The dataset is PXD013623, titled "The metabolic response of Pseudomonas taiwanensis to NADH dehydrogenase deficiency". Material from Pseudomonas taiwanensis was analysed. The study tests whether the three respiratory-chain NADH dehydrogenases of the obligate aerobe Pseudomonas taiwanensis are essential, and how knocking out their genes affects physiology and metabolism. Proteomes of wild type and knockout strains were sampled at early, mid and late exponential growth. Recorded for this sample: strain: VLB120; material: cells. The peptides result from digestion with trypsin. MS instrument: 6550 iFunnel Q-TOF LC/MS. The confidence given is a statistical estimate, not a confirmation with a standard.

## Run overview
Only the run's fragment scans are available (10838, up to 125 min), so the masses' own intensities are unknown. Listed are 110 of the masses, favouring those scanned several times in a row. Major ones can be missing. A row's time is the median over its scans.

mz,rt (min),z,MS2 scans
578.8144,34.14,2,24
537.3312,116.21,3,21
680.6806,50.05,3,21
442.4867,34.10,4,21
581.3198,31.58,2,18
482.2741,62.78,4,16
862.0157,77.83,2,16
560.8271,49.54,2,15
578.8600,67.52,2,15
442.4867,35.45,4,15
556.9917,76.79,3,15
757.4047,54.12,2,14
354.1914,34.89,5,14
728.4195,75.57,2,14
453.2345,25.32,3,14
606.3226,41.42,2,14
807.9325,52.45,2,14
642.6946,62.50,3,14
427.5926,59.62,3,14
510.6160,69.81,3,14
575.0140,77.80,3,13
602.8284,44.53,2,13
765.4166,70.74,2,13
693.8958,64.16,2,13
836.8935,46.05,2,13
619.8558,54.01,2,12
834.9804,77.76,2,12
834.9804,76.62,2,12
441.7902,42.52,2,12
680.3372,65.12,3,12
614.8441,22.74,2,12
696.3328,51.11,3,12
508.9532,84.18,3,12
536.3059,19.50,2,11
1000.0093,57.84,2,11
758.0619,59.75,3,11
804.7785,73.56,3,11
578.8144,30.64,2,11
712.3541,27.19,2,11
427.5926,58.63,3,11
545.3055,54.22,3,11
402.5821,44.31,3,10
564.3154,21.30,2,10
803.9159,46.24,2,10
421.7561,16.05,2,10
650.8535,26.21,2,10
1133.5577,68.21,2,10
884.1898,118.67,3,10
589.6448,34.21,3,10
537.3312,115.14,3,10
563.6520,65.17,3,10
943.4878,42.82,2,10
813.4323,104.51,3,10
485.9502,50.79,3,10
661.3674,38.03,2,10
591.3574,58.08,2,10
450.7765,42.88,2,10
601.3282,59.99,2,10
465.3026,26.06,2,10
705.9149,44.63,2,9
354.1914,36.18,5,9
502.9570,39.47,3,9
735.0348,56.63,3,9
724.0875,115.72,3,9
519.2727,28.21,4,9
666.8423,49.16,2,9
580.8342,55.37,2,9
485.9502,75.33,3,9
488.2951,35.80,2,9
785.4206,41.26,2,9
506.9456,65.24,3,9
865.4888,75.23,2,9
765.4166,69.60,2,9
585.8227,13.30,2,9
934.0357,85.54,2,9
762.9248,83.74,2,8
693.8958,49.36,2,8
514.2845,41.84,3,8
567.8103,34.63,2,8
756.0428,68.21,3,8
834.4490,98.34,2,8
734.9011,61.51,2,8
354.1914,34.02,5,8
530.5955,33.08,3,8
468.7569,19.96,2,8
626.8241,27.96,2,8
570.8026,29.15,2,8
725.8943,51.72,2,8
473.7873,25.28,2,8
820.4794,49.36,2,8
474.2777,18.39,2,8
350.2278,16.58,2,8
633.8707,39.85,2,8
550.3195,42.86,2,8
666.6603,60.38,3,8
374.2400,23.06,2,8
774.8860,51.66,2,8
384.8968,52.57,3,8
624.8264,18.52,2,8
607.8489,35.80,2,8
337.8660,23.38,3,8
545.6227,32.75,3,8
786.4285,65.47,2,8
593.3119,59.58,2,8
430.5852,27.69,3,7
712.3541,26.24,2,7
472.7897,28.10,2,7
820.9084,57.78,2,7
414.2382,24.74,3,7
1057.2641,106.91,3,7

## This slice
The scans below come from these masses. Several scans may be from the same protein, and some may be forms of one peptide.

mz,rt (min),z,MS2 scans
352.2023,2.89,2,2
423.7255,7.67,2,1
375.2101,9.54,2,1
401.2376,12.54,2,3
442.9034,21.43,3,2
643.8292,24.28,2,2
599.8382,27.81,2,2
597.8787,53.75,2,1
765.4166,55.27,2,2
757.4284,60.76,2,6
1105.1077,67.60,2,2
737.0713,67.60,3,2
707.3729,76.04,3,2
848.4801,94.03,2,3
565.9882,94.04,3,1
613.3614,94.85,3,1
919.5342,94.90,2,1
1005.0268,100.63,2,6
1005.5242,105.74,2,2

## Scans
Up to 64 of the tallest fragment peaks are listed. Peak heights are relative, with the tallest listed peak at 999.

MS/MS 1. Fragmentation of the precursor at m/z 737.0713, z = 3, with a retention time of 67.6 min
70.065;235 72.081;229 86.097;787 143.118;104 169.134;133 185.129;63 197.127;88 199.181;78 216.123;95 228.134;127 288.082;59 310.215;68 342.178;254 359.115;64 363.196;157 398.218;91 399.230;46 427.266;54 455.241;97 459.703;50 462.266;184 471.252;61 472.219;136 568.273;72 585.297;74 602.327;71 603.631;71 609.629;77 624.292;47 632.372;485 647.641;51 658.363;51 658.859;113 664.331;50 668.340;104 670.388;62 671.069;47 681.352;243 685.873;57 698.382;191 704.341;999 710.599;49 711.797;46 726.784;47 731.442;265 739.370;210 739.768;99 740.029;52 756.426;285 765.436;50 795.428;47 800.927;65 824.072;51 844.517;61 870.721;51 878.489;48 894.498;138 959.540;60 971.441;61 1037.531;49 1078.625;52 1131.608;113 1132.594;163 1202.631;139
Possible identities:
- LNNISGVPVLAN[Deamidated]GDLVGIVTSR - 95%
Protein: Inosine-5'-monophosphate dehydrogenase (guaB, A0ABR6V4R0)
Peak assignments:
  363.20 y3 +TSR
  462.27 y4 +V
  632.37 y6 +GI
  731.44 y7 +V
  844.52 y8 +L
  959.54 y9 +D
  1131.61 y11 +N[Deamidated]G
  1202.63 y12 +A
  658.36 y13^2 +L
  756.43 y15^2 +PV
  228.13 b2 +LN
  342.18 b3 +N
  698.38 b7
  795.43 b8 +P
  894.50 b9 +V
  1078.63 b11 +LA
  681.35 b7-NH3
  670.39 a7
  169.13 int(VP-CO)
  185.13 int(LA)
  197.13 int(VP)
  288.08 int(N[Deamidated]GD)
  310.22 int(PVL)
  70.07 imm(P)
  72.08 imm(V)
  86.10 imm(L/I)

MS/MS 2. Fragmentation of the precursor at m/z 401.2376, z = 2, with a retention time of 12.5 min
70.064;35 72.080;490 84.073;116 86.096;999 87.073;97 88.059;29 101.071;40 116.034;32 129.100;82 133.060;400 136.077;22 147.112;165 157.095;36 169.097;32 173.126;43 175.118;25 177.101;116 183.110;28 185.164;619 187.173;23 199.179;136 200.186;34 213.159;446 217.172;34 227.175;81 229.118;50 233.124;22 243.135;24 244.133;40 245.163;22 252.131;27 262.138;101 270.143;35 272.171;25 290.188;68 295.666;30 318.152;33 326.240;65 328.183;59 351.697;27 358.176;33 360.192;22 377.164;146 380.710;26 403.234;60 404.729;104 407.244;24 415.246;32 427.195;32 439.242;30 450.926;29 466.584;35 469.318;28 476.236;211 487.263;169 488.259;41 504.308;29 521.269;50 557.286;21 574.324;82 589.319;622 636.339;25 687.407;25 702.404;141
Possible identities:
- VLIVDDK - 99%
Protein: Inosine-5'-monophosphate dehydrogenase (guaB, A0ABR6V4R0)
Peak assignments:
  147.11 y1 +K
  262.14 y2 +D
  377.16 y3 +D
  476.24 y4 +V
  589.32 y5 +I
  702.40 y6 +L
  213.16 b2 +VL
  326.24 b3 +I
  129.10 y1-H2O
  185.16 a2
  199.18 int(LI-CO)
  227.18 int(LI)
  328.18 int(IVD)
  72.08 imm(V)
  86.10 imm(L/I)

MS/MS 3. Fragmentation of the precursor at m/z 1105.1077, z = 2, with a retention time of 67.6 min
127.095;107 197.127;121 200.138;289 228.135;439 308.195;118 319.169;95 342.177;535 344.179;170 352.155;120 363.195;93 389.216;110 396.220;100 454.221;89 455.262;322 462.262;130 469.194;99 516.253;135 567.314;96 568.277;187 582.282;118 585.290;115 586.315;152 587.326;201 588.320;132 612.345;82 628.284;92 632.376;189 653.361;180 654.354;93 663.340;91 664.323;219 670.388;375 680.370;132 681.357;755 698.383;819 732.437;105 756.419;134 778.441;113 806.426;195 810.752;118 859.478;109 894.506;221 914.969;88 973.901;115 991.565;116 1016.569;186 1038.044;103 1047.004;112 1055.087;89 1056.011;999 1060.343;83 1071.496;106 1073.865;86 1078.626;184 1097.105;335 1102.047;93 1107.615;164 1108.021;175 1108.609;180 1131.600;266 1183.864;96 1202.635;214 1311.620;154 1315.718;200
The same neutral mass as scan 1, in a different charge state and at about the same time. Shared peaks include that scan's b9, b11, y3, y4, y6, y11, y12 and y15^2.
Possible identities:
- LNNISGVPVLAN[Deamidated]GDLVGIVTSR - 98%
Protein: Inosine-5'-monophosphate dehydrogenase (guaB, A0ABR6V4R0)
Peak assignments:
  363.20 y3 +TSR
  462.26 y4 +V
  632.38 y6 +GI
  1016.57 y10
  1131.60 y11 +N[Deamidated]
  1202.64 y12 +A
  1315.72 y13 +L
  756.42 y15^2 +PV
  991.57 y20^2
  228.14 b2 +LN
  342.18 b3 +N
  455.26 b4 +I
  698.38 b7 +SGV
  894.51 b9 +PV
  1078.63 b11 +LA
  582.28 b6-NH3
  680.37 b7-H2O
  681.36 b7-NH3
  200.14 a2
  670.39 a7
  197.13 int(VP)

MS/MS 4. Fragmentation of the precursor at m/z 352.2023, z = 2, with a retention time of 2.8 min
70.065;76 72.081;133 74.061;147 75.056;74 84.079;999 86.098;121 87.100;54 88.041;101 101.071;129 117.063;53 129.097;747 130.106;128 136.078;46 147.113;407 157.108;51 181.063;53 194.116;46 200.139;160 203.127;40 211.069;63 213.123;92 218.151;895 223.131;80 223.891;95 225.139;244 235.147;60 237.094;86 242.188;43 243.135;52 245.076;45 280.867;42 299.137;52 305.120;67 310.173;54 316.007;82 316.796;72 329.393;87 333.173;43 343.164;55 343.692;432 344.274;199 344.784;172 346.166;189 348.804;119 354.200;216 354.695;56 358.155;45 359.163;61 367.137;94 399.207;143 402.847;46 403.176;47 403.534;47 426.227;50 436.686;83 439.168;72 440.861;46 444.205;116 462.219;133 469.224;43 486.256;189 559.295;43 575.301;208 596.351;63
Possible identities: no peptide assigned

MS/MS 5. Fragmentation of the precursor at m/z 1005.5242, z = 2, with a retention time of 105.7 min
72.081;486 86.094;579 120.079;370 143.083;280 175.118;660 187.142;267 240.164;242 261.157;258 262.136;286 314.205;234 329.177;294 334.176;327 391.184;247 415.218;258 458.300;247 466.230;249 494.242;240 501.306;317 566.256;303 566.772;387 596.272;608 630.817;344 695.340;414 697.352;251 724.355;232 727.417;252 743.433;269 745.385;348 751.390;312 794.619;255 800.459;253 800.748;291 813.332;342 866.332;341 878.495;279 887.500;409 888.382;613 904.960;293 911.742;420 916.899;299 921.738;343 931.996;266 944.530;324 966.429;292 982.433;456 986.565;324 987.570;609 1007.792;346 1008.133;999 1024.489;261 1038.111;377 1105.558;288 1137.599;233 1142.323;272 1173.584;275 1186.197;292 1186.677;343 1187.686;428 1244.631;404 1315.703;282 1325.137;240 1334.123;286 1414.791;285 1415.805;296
Possible identities:
- FN[Deamidated]SFVVESLVSGAVDALVR - 95%
Protein: 6,7-dimethyl-8-ribityllumazine synthase (ribE, A0ABR6VDD3)
Peak assignments:
  175.12 y1 +R
  458.30 y4 +ALV
  743.43 y7 +AVD
  800.46 y8 +G
  887.50 y9 +S
  986.57 y10 +V
  1186.68 y12 +SL
  1315.70 y13 +E
  1414.79 y14 +V
  932.00 y18^2
  596.27 b5
  695.34 b6 +V
  1024.49 b9 +ESL
  1105.56 b10-H2O
  334.18 int(SFV)
  415.22 int(VVES)
  72.08 imm(V)
  86.09 imm(L/I)
  120.08 imm(F)
  1187.69 y12 iso1
  1415.81 y14 iso1

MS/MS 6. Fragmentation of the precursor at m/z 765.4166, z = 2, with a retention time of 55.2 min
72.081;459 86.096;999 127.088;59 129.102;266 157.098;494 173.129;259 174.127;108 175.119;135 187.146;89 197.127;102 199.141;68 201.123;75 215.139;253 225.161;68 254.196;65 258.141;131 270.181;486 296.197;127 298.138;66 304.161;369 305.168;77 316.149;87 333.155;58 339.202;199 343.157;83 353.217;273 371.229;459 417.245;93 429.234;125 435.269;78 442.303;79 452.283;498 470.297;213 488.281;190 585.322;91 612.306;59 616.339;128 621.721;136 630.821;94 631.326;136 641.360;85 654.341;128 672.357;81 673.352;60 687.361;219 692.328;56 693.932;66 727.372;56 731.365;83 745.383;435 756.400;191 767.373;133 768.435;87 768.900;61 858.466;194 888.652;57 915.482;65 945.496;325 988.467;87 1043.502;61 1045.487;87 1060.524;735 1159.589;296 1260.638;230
Possible identities:
- GVLTVDSIEQAIER - 90%
Protein: 6,7-dimethyl-8-ribityllumazine synthase (ribE, A0ABR6VDD3)
Peak assignments:
  175.12 y1 +R
  304.16 y2 +E
  417.25 y3 +I
  488.28 y4 +A
  616.34 y5 +Q
  745.38 y6 +E
  858.47 y7 +I
  945.50 y8 +S
  1060.52 y9 +D
  1159.59 y10 +V
  1260.64 y11 +T
  630.82 y11^2
  687.36 y12^2 +L
  157.10 b2 +GV
  270.18 b3 +L
  371.23 b4 +T
  470.30 b5 +V
  585.32 b6 +D
  672.36 b7 +S
  727.37 y6-H2O
  1043.50 y9-NH3
  353.22 b4-H2O
  452.28 b5-H2O
  654.34 b7-H2O
  129.10 a2
  442.30 a5
  756.40 prec-H2O^2
  173.13 int(TV-CO)
  187.15 int(LT-CO)
  197.13 int(LT-H2O)
  201.12 int(TV)
  215.14 int(LT)
  298.14 int(TVD-H2O)
  316.15 int(TVD)
  429.23 int(LTVD)
  72.08 imm(V)
  86.10 imm(L/I)
  631.33 y11^2 iso1

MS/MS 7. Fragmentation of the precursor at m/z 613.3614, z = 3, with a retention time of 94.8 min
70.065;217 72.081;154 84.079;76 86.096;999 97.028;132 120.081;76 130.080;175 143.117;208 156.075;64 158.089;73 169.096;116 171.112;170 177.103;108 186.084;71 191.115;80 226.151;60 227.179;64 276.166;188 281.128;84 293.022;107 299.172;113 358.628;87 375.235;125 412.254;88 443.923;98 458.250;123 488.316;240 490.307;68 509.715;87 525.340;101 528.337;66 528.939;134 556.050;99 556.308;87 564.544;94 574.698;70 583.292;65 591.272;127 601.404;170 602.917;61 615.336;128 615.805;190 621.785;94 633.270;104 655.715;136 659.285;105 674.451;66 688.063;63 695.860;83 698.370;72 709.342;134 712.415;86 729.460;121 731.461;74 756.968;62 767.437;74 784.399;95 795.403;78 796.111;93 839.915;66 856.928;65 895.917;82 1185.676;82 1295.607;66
Possible identities:
- GLQLLQDLDLGALLVTR - 99%
Protein: Bifunctional protein HldE (hldE, A0A7L9GKJ0)
Peak assignments:
  276.17 y2 +TR
  375.24 y3 +V
  488.32 y4 +L
  601.40 y5 +L
  729.46 y7 +GA
  1185.68 y11
  171.11 b2 +GL
  299.17 b3 +Q
  412.25 b4 +L
  525.34 b5 +L
  158.09 y1-NH3
  143.12 a2
  72.08 imm(V)
  86.10 imm(L/I)

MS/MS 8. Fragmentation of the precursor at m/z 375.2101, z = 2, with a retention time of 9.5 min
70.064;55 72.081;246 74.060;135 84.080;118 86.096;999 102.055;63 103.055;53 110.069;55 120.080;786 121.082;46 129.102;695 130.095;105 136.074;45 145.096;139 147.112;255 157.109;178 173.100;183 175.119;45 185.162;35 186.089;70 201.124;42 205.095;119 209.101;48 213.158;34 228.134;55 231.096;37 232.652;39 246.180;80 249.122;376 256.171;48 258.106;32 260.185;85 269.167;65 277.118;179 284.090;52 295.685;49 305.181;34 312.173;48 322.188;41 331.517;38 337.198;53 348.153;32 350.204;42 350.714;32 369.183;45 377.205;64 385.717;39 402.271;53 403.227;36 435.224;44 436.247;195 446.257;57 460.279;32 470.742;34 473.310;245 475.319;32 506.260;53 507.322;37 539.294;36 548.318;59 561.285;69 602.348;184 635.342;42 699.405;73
Possible identities:
- FEAGVVK - 99%
Protein: Inosine-5'-monophosphate dehydrogenase (guaB, A0ABR6V4R0)
Peak assignments:
  147.11 y1 +K
  246.18 y2 +V
  402.27 y4 +GV
  473.31 y5 +A
  602.35 y6 +E
  277.12 b2 +FE
  348.15 b3 +A
  129.10 y1-H2O
  249.12 a2
  228.13 int(AGV)
  258.11 int(EAG)
  72.08 imm(V)
  84.08 imm(K-NH3)
  102.06 imm(E)
  120.08 imm(F)
  121.08 imm(F) iso1

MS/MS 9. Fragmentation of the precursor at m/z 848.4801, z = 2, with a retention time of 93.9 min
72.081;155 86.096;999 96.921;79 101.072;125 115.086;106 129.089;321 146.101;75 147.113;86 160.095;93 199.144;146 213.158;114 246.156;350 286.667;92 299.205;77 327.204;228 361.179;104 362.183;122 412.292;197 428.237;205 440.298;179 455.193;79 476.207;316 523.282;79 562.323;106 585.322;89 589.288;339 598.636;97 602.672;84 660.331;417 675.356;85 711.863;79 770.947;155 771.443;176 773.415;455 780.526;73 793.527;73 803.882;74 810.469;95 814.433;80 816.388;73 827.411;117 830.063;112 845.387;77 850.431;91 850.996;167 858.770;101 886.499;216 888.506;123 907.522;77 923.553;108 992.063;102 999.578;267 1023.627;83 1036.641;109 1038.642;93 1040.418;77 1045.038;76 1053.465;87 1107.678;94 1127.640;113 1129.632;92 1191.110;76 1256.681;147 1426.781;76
Possible identities:
- GVLGLEQLLLAIDDAR - 99%
Protein: Bifunctional protein HldE (hldE, A0A7L9GKJ0)
Peak assignments:
  246.16 y2 +AR
  361.18 y3 +D
  476.21 y4 +D
  589.29 y5 +I
  660.33 y6 +A
  773.42 y7 +L
  886.50 y8 +L
  999.58 y9 +L
  1127.64 y10 +Q
  1256.68 y11 +E
  1426.78 y13 +GL
  327.20 b4
  810.47 b8
  923.55 b9 +L
  1036.64 b10 +L
  1107.68 b11 +A
  299.21 a4
  213.16 int(VL)
  72.08 imm(V)
  86.10 imm(L/I)
  101.07 imm(Q)

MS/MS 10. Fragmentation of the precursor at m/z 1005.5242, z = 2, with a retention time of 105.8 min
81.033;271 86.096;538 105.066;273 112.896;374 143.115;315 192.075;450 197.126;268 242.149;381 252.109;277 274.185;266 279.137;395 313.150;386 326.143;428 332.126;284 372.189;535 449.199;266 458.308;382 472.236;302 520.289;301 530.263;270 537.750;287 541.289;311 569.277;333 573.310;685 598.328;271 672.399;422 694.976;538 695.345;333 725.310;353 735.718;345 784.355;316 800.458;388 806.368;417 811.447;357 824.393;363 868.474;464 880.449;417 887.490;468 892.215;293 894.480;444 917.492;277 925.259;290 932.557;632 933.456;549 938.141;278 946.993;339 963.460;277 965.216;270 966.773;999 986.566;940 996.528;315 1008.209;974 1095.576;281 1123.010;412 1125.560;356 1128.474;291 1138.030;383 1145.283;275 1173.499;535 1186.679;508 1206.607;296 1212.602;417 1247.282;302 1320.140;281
Same precursor as scan 5 and at about the same time. Recurring here: that scan's b6, y4, y8, y9, y10 and y12.
Possible identities:
- FN[Deamidated]SFVVESLVSGAVDALVR - 90%
Protein: 6,7-dimethyl-8-ribityllumazine synthase (ribE, A0ABR6VDD3)
Peak assignments:
  274.19 y2 +VR
  458.31 y4 +AL
  672.40 y6 +VD
  800.46 y8 +GA
  887.49 y9 +S
  986.57 y10 +V
  1186.68 y12 +SL
  695.35 b6
  824.39 b7 +E
  332.13 b3-H2O
  806.37 b7-H2O
  996.53 prec-H2O^2
  449.20 int(N[Deamidated]SFV)
  86.10 imm(L/I)

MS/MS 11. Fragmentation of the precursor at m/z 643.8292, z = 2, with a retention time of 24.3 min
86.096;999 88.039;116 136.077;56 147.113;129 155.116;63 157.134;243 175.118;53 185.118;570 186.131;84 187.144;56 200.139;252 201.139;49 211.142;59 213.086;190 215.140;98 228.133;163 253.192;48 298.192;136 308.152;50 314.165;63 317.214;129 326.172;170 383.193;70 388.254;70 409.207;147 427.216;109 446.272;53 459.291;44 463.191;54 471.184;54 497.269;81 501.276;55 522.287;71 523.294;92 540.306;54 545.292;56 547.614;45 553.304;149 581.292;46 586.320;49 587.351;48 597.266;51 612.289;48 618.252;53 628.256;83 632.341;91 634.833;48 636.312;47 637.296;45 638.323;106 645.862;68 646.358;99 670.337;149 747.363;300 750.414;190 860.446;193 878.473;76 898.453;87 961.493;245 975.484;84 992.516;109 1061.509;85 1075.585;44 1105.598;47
Possible identities:
- DPITIDADATVR - 99%
Protein: Inosine-5'-monophosphate dehydrogenase (guaB, A0ABR6V4R0)
Peak assignments:
  175.12 y1 +R
  446.27 y4 +ATV
  632.34 y6 +AD
  747.36 y7 +D
  860.45 y8 +I
  961.49 y9 +T
  586.32 y11^2 +PI
  213.09 b2 +DP
  326.17 b3 +I
  427.22 b4 +T
  540.31 b5 +I
  308.15 y6-NH3^2
  409.21 b4-H2O
  522.29 b5-H2O
  88.04 a1
  634.83 prec-H2O^2
  86.10 imm(L/I)

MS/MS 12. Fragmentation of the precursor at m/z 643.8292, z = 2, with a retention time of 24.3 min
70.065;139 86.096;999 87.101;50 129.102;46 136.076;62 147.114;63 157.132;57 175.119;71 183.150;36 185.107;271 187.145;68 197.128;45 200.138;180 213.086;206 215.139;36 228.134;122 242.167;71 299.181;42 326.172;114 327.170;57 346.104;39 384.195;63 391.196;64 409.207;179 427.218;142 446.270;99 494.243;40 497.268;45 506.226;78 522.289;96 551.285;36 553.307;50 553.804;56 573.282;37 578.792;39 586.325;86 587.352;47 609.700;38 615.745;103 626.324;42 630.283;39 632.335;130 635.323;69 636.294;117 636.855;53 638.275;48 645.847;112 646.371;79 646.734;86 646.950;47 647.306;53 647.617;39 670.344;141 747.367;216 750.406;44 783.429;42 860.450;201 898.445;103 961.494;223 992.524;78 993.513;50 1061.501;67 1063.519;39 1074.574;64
Same precursor as scan 11 and at about the same time. Shared peaks include scan 11's b4, y1, y4, y6, y7, y8, y9 and y11^2.
Possible identities:
- DPITIDADATVR - 99%
Protein: Inosine-5'-monophosphate dehydrogenase (guaB, A0ABR6V4R0)
Peak assignments:
  175.12 y1 +R
  446.27 y4 +ATV
  632.34 y6 +AD
  747.37 y7 +D
  860.45 y8 +I
  961.49 y9 +T
  1074.57 y10 +I
  586.33 y11^2 +P
  213.09 b2 +DP
  326.17 b3 +I
  427.22 b4 +T
  409.21 b4-H2O
  522.29 b5-H2O
  635.32 prec-NH3^2
  187.15 int(IT-CO)
  197.13 int(IT-H2O)
  215.14 int(IT)
  70.07 imm(P)
  86.10 imm(L/I)
  87.10 imm(L/I) iso1

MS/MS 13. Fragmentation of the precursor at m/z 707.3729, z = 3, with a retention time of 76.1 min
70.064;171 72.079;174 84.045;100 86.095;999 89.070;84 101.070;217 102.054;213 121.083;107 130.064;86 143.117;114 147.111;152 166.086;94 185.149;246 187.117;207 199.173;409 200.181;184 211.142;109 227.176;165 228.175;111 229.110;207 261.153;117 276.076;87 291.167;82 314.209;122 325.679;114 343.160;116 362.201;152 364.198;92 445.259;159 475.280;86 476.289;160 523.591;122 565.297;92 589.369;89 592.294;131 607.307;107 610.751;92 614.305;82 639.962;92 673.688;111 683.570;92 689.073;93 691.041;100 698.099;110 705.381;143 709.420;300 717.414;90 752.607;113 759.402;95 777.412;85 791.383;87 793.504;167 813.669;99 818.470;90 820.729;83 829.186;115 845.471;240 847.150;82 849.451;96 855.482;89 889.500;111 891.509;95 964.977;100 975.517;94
Possible identities:
- ILSYLDIAQEEGAELLTGGK - 99%
Protein: Aldehyde dehydrogenase (HU747_22015, A0ABR6VCY6)
Peak assignments:
  147.11 y1 +K
  261.15 y3 +GG
  362.20 y4 +T
  475.28 y5 +L
  717.41 y7 +EL
  845.47 y9 +GA
  227.18 b2 +IL
  314.21 b3 +S
  705.38 b6 +YLD
  818.47 b7 +I
  889.50 b8 +A
  607.31 y12-H2O^2
  84.05 imm(E-H2O)
  86.10 imm(L/I)
  101.07 imm(Q)
  102.05 imm(E)

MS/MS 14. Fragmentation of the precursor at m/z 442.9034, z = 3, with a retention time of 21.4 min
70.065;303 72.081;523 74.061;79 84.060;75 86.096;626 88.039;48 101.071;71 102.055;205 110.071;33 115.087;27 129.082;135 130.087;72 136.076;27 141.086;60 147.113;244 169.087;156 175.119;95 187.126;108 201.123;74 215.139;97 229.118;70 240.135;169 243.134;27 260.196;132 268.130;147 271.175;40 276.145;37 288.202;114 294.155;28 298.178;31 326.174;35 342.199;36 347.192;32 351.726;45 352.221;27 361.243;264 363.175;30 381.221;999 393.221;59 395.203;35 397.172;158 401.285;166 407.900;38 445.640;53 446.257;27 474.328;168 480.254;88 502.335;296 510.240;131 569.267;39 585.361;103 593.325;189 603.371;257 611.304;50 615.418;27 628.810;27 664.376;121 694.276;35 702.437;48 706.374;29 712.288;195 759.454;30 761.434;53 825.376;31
Possible identities:
- HGVSESDITIIR - 99%
Protein: 6,7-dimethyl-8-ribityllumazine synthase (ribE, A0ABR6VDD3)
Peak assignments:
  175.12 y1 +R
  288.20 y2 +I
  401.29 y3 +I
  502.34 y4 +T
  615.42 y5 +I
  294.16 b3 +HGV
  712.29 b7
  825.38 b8 +I
  271.18 y2-NH3
  276.15 b3-H2O
  363.18 b4-H2O
  694.28 b7-H2O
  72.08 imm(V)
  74.06 imm(T)
  86.10 imm(L/I)
  88.04 imm(D)
  102.06 imm(E)
  110.07 imm(H)

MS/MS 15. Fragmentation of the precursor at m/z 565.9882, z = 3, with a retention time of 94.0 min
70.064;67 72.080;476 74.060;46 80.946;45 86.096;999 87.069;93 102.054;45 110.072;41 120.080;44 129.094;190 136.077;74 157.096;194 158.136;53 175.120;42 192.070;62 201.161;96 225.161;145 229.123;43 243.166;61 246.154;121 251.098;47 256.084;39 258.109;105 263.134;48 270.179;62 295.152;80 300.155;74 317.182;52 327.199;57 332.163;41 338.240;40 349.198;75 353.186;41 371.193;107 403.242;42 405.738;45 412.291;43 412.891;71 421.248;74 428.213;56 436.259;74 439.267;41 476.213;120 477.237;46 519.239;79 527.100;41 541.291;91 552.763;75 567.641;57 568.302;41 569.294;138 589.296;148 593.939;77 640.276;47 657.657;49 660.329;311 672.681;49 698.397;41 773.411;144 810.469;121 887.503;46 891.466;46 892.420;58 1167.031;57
The same neutral mass as scan 9, at another charge and at about the same time. Recurring here: scan 9's b4, b8, y2, y4, y5, y6 and y7.
Possible identities:
- GVLGLEQLLLAIDDAR - 99%
Protein: Bifunctional protein HldE (hldE, A0A7L9GKJ0)
Peak assignments:
  175.12 y1 +R
  246.15 y2 +A
  476.21 y4 +DD
  589.30 y5 +I
  295.15 y5^2
  660.33 y6 +A
  773.41 y7 +L
  157.10 b2 +GV
  270.18 b3 +L
  327.20 b4 +G
  810.47 b8
  258.11 int(EQ)
  300.16 int(GLE)
  371.19 int(LEQ)
  428.21 int(GLEQ)
  72.08 imm(V)
  86.10 imm(L/I)
  102.05 imm(E)

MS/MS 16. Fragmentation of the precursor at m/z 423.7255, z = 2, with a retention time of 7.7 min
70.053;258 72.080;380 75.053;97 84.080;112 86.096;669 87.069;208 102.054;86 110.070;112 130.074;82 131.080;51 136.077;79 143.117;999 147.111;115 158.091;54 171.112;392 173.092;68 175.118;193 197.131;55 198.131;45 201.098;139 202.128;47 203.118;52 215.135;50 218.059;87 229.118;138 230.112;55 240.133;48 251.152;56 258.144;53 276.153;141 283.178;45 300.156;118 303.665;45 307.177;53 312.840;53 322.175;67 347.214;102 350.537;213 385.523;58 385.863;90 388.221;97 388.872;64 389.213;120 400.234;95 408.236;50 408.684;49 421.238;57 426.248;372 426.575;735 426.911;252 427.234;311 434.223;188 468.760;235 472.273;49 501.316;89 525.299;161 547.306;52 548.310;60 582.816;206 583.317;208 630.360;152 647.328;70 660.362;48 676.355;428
Possible identities:
- AVELSAEK - 90%
Protein: OsmC family protein (HU747_18015, A0ABR6VAE5)
Peak assignments:
  147.11 y1 +K
  276.15 y2 +E
  434.22 y4 +SA
  547.31 y5 +L
  676.36 y6 +E
  388.22 y7^2 +V
  171.11 b2 +AV
  300.16 b3 +E
  258.14 y2-H2O
  143.12 a2
  72.08 imm(V)
  84.08 imm(K-NH3)
  86.10 imm(L/I)
  102.05 imm(E)

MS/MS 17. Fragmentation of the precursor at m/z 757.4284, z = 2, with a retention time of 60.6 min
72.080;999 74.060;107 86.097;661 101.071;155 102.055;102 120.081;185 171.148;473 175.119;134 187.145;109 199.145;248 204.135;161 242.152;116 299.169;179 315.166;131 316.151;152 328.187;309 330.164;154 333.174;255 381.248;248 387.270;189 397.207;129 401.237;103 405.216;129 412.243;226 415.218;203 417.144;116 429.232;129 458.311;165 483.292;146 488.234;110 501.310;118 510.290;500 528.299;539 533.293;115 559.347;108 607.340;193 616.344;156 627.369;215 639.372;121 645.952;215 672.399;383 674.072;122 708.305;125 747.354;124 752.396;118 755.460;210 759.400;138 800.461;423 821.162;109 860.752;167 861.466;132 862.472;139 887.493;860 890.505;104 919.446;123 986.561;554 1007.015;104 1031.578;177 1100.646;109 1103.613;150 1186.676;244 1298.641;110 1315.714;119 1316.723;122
Relative to scan 5, the neutral mass is about 496.19 Da lighter. Shared peaks include that scan's y1, y4, y8, y9, y10, y12 and y13. Moved by the same mass: scan 5's b6 to 199.15 (b2 here), b9 to 528.30 (b5 here).
Possible identities:
- VVESLVSGAVDALVR - 99%
Protein: 6,7-dimethyl-8-ribityllumazine synthase (ribE, A0ABR6VDD3)
Peak assignments:
  175.12 y1 +R
  387.27 y3 +LV
  458.31 y4 +A
  672.40 y6 +VD
  800.46 y8 +GA
  887.49 y9 +S
  986.56 y10 +V
  1186.68 y12 +SL
  1315.71 y13 +E
  199.15 b2 +VV
  328.19 b3 +E
  415.22 b4 +S
  528.30 b5 +L
  627.37 b6 +V
  397.21 b4-H2O
  510.29 b5-H2O
  171.15 a2
  315.17 int(VSGA)
  316.15 int(VES)
  330.16 int(ESL)
  429.23 int(VESL)
  72.08 imm(V)
  86.10 imm(L/I)
  102.06 imm(E)
  1316.72 y13 iso1

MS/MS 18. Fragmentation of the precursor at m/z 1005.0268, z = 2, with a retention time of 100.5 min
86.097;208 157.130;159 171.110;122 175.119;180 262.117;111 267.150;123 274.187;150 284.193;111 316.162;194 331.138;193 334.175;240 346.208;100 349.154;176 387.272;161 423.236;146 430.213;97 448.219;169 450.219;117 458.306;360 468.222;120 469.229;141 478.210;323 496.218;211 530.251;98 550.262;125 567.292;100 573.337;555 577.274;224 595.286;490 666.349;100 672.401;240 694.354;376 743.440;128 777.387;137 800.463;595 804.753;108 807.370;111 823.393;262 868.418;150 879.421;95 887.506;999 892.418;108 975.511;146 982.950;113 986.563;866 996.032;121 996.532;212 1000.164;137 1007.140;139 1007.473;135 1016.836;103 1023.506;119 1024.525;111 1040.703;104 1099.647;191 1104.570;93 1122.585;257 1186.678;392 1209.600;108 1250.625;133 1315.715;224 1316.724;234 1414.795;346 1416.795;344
Against scan 5, the neutral mass is about 0.99 Da lighter. The peaks in common include that scan's y4, y7, y8, y9, y10, y12, y13 and y14. Shifted by that mass: scan 5's b5 to 595.29, b6 to 694.35, b9 to 1023.51.
Possible identities:
- FNSFVVESLVSGAVDALVR - 99%
Protein: 6,7-dimethyl-8-ribityllumazine synthase (ribE, A0ABR6VDD3)
Peak assignments:
  175.12 y1 +R
  274.19 y2 +V
  387.27 y3 +L
  458.31 y4 +A
  573.34 y5 +D
  672.40 y6 +V
  743.44 y7 +A
  800.46 y8 +G
  887.51 y9 +S
  986.56 y10 +V
  1099.65 y11 +L
  1186.68 y12 +S
  1315.72 y13 +E
  1414.80 y14 +V
  262.12 b2 +FN
  349.15 b3 +S
  496.22 b4 +F
  595.29 b5 +V
  694.35 b6 +V
  823.39 b7 +E
  1023.51 b9 +SL
  1122.59 b10 +V
  1209.60 b11 +S
  331.14 b3-H2O
  478.21 b4-H2O
  577.27 b5-H2O
  892.42 b8-H2O
  1104.57 b10-H2O
  468.22 a4
  567.29 a5
  996.03 prec-H2O^2
  996.53 prec-NH3^2
  171.11 int(AV)
  334.18 int(SFV)
  448.22 int(NSFV)
  86.10 imm(L/I)
  1316.72 y13 iso1

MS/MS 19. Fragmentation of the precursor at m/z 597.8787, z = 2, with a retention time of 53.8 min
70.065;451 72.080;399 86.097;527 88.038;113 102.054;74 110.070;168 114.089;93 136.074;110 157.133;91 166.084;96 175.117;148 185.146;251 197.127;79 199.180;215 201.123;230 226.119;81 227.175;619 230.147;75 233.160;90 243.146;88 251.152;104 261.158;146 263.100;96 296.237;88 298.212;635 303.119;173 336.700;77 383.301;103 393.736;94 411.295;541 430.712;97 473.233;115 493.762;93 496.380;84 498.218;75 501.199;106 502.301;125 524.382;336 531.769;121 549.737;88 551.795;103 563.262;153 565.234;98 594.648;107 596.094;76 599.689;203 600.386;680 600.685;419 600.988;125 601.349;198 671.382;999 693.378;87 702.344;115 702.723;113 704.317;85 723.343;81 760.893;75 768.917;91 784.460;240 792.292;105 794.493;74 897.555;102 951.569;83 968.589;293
Possible identities:
- LLALLPASGLAR - 90%
Protein: Uncharacterized protein (HU747_00920, A0ABR6V0X7)
Peak assignments:
  175.12 y1 +R
  671.38 y7
  784.46 y8 +L
  897.56 y9 +L
  968.59 y10 +A
  227.18 b2 +LL
  298.21 b3 +A
  411.30 b4 +L
  524.38 b5 +L
  951.57 y10-NH3
  199.18 a2
  383.30 a4
  70.07 imm(P)
  86.10 imm(L/I)

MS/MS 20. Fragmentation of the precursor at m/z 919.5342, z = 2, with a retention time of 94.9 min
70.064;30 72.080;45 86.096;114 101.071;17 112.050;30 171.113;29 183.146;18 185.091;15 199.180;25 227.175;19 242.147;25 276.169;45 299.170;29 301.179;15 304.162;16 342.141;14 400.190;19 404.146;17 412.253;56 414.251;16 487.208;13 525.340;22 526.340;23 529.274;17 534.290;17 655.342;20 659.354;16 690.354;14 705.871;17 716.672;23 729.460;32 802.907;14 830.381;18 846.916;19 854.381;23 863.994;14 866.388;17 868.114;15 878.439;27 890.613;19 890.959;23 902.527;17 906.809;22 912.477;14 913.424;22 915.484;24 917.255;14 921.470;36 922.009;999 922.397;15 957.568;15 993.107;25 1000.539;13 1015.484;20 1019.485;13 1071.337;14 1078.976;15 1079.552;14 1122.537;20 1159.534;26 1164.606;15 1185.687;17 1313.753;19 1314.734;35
Same neutral mass as scan 7, in a different charge state and at about the same time. Recurring here: that scan's b2, b3, b4, b5, y2, y7 and y11.
Possible identities:
- GLQLLQDLDLGALLVTR - 99%
Protein: Bifunctional protein HldE (hldE, A0A7L9GKJ0)
Peak assignments:
  276.17 y2 +TR
  729.46 y7
  957.57 y9 +DL
  1185.69 y11 +DL
  1313.75 y12 +Q
  171.11 b2 +GL
  299.17 b3 +Q
  412.25 b4 +L
  525.34 b5 +L
  72.08 imm(V)
  86.10 imm(L/I)
  101.07 imm(Q)

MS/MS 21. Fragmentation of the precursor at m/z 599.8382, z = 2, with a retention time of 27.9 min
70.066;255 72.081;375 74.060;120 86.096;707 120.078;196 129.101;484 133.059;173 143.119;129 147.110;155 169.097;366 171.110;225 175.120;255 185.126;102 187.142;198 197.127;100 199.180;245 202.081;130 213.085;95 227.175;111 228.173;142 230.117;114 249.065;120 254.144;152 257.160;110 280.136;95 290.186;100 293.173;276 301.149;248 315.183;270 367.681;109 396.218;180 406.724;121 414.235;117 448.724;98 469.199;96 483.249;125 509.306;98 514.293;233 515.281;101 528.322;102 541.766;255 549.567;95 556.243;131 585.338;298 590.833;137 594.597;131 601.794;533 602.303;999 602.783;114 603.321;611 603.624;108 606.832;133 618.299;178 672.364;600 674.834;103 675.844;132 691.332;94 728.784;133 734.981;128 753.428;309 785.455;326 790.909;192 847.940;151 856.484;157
Possible identities:
- LGTAAISAPELR - 99%
Protein: Bifunctional protein HldE (hldE, A0A7L9GKJ0)
Peak assignments:
  175.12 y1 +R
  514.29 y4 +PEL
  585.34 y5 +A
  672.36 y6 +S
  785.46 y7 +I
  856.48 y8 +A
  171.11 b2 +LG
  414.24 b5 +TAA
  396.22 b5-H2O
  509.31 b6-H2O
  143.12 a2
  590.83 prec-H2O^2
  301.15 int(GTAA)
  70.07 imm(P)
  74.06 imm(T)
  86.10 imm(L/I)

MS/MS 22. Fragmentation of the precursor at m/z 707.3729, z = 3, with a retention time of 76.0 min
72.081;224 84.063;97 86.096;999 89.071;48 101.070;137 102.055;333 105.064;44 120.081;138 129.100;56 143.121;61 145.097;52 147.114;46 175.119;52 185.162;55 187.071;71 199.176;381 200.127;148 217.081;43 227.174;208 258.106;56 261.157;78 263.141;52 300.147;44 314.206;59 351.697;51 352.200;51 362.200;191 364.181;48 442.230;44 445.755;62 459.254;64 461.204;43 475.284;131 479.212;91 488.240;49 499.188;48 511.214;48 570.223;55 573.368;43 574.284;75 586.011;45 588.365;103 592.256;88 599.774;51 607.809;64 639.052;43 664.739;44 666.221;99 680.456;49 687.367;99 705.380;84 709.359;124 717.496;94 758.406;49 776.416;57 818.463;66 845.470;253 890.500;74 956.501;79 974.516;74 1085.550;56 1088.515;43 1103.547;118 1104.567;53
The same precursor as scan 13 and at about the same time. The peaks in common include scan 13's b3, b6, b7, y1, y3, y4, y5 and y9.
Possible identities:
- ILSYLDIAQEEGAELLTGGK - 99%
Protein: Aldehyde dehydrogenase (HU747_22015, A0ABR6VCY6)
Peak assignments:
  147.11 y1 +K
  261.16 y3 +GG
  362.20 y4 +T
  475.28 y5 +L
  588.37 y6 +L
  845.47 y9 +GAE
  974.52 y10 +E
  1103.55 y11 +E
  227.17 b2 +IL
  314.21 b3 +S
  705.38 b6 +YLD
  818.46 b7 +I
  956.50 y10-H2O
  1085.55 y11-H2O
  607.81 y12-NH3^2
  459.25 b4-H2O
  687.37 b6-H2O
  187.07 int(EG)
  258.11 int(QE)
  442.23 int(IAQE)
  479.21 int(SYLD)
  86.10 imm(L/I)
  101.07 imm(Q)
  102.06 imm(E)

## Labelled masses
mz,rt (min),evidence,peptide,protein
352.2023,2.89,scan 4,no label,-
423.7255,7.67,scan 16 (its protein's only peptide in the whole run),AVELSAEK,OsmC family protein (A0ABR6VAE5) (rests on one peptide)
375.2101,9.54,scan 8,FEAGVVK,guaB
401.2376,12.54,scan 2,VLIVDDK,guaB
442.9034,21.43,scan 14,HGVSESDITIIR,ribE
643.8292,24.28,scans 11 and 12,DPITIDADATVR,guaB
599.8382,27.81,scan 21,LGTAAISAPELR,hldE
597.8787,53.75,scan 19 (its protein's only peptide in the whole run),LLALLPASGLAR,Uncharacterized protein (A0ABR6V0X7) (rests on one peptide)
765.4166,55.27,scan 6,GVLTVDSIEQAIER,ribE
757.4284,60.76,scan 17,VVESLVSGAVDALVR,ribE
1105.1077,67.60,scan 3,LNNISGVPVLAN[Deamidated]GDLVGIVTSR,guaB
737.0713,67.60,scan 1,LNNISGVPVLAN[Deamidated]GDLVGIVTSR,guaB
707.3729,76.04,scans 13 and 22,ILSYLDIAQEEGAELLTGGK,Aldehyde dehydrogenase (A0ABR6VCY6)
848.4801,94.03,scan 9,GVLGLEQLLLAIDDAR,hldE
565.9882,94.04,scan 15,GVLGLEQLLLAIDDAR,hldE
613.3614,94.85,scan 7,GLQLLQDLDLGALLVTR,hldE
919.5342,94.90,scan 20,GLQLLQDLDLGALLVTR,hldE
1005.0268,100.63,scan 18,FNSFVVESLVSGAVDALVR,ribE
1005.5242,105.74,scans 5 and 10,FN[Deamidated]SFVVESLVSGAVDALVR,ribE

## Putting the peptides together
- Scans 1, 2, 3, 8, 11 and 12: 4 peptides of Inosine-5'-monophosphate dehydrogenase (guaB, A0ABR6V4R0). These scans cover residues 89-107, 115-136 and 182-188 of its 489 residues.
- Scans 5, 6, 10, 14, 17 and 18: 4 peptides of 6,7-dimethyl-8-ribityllumazine synthase (ribE, A0ABR6VDD3). These scans cover residues 24-54 and 116-129 of its 158 residues.
- Scans 7, 9, 15, 20 and 21: 3 peptides of Bifunctional protein HldE (hldE, A0A7L9GKJ0). These scans cover residues 215-231, 297-308 and 320-335 of its 473 residues.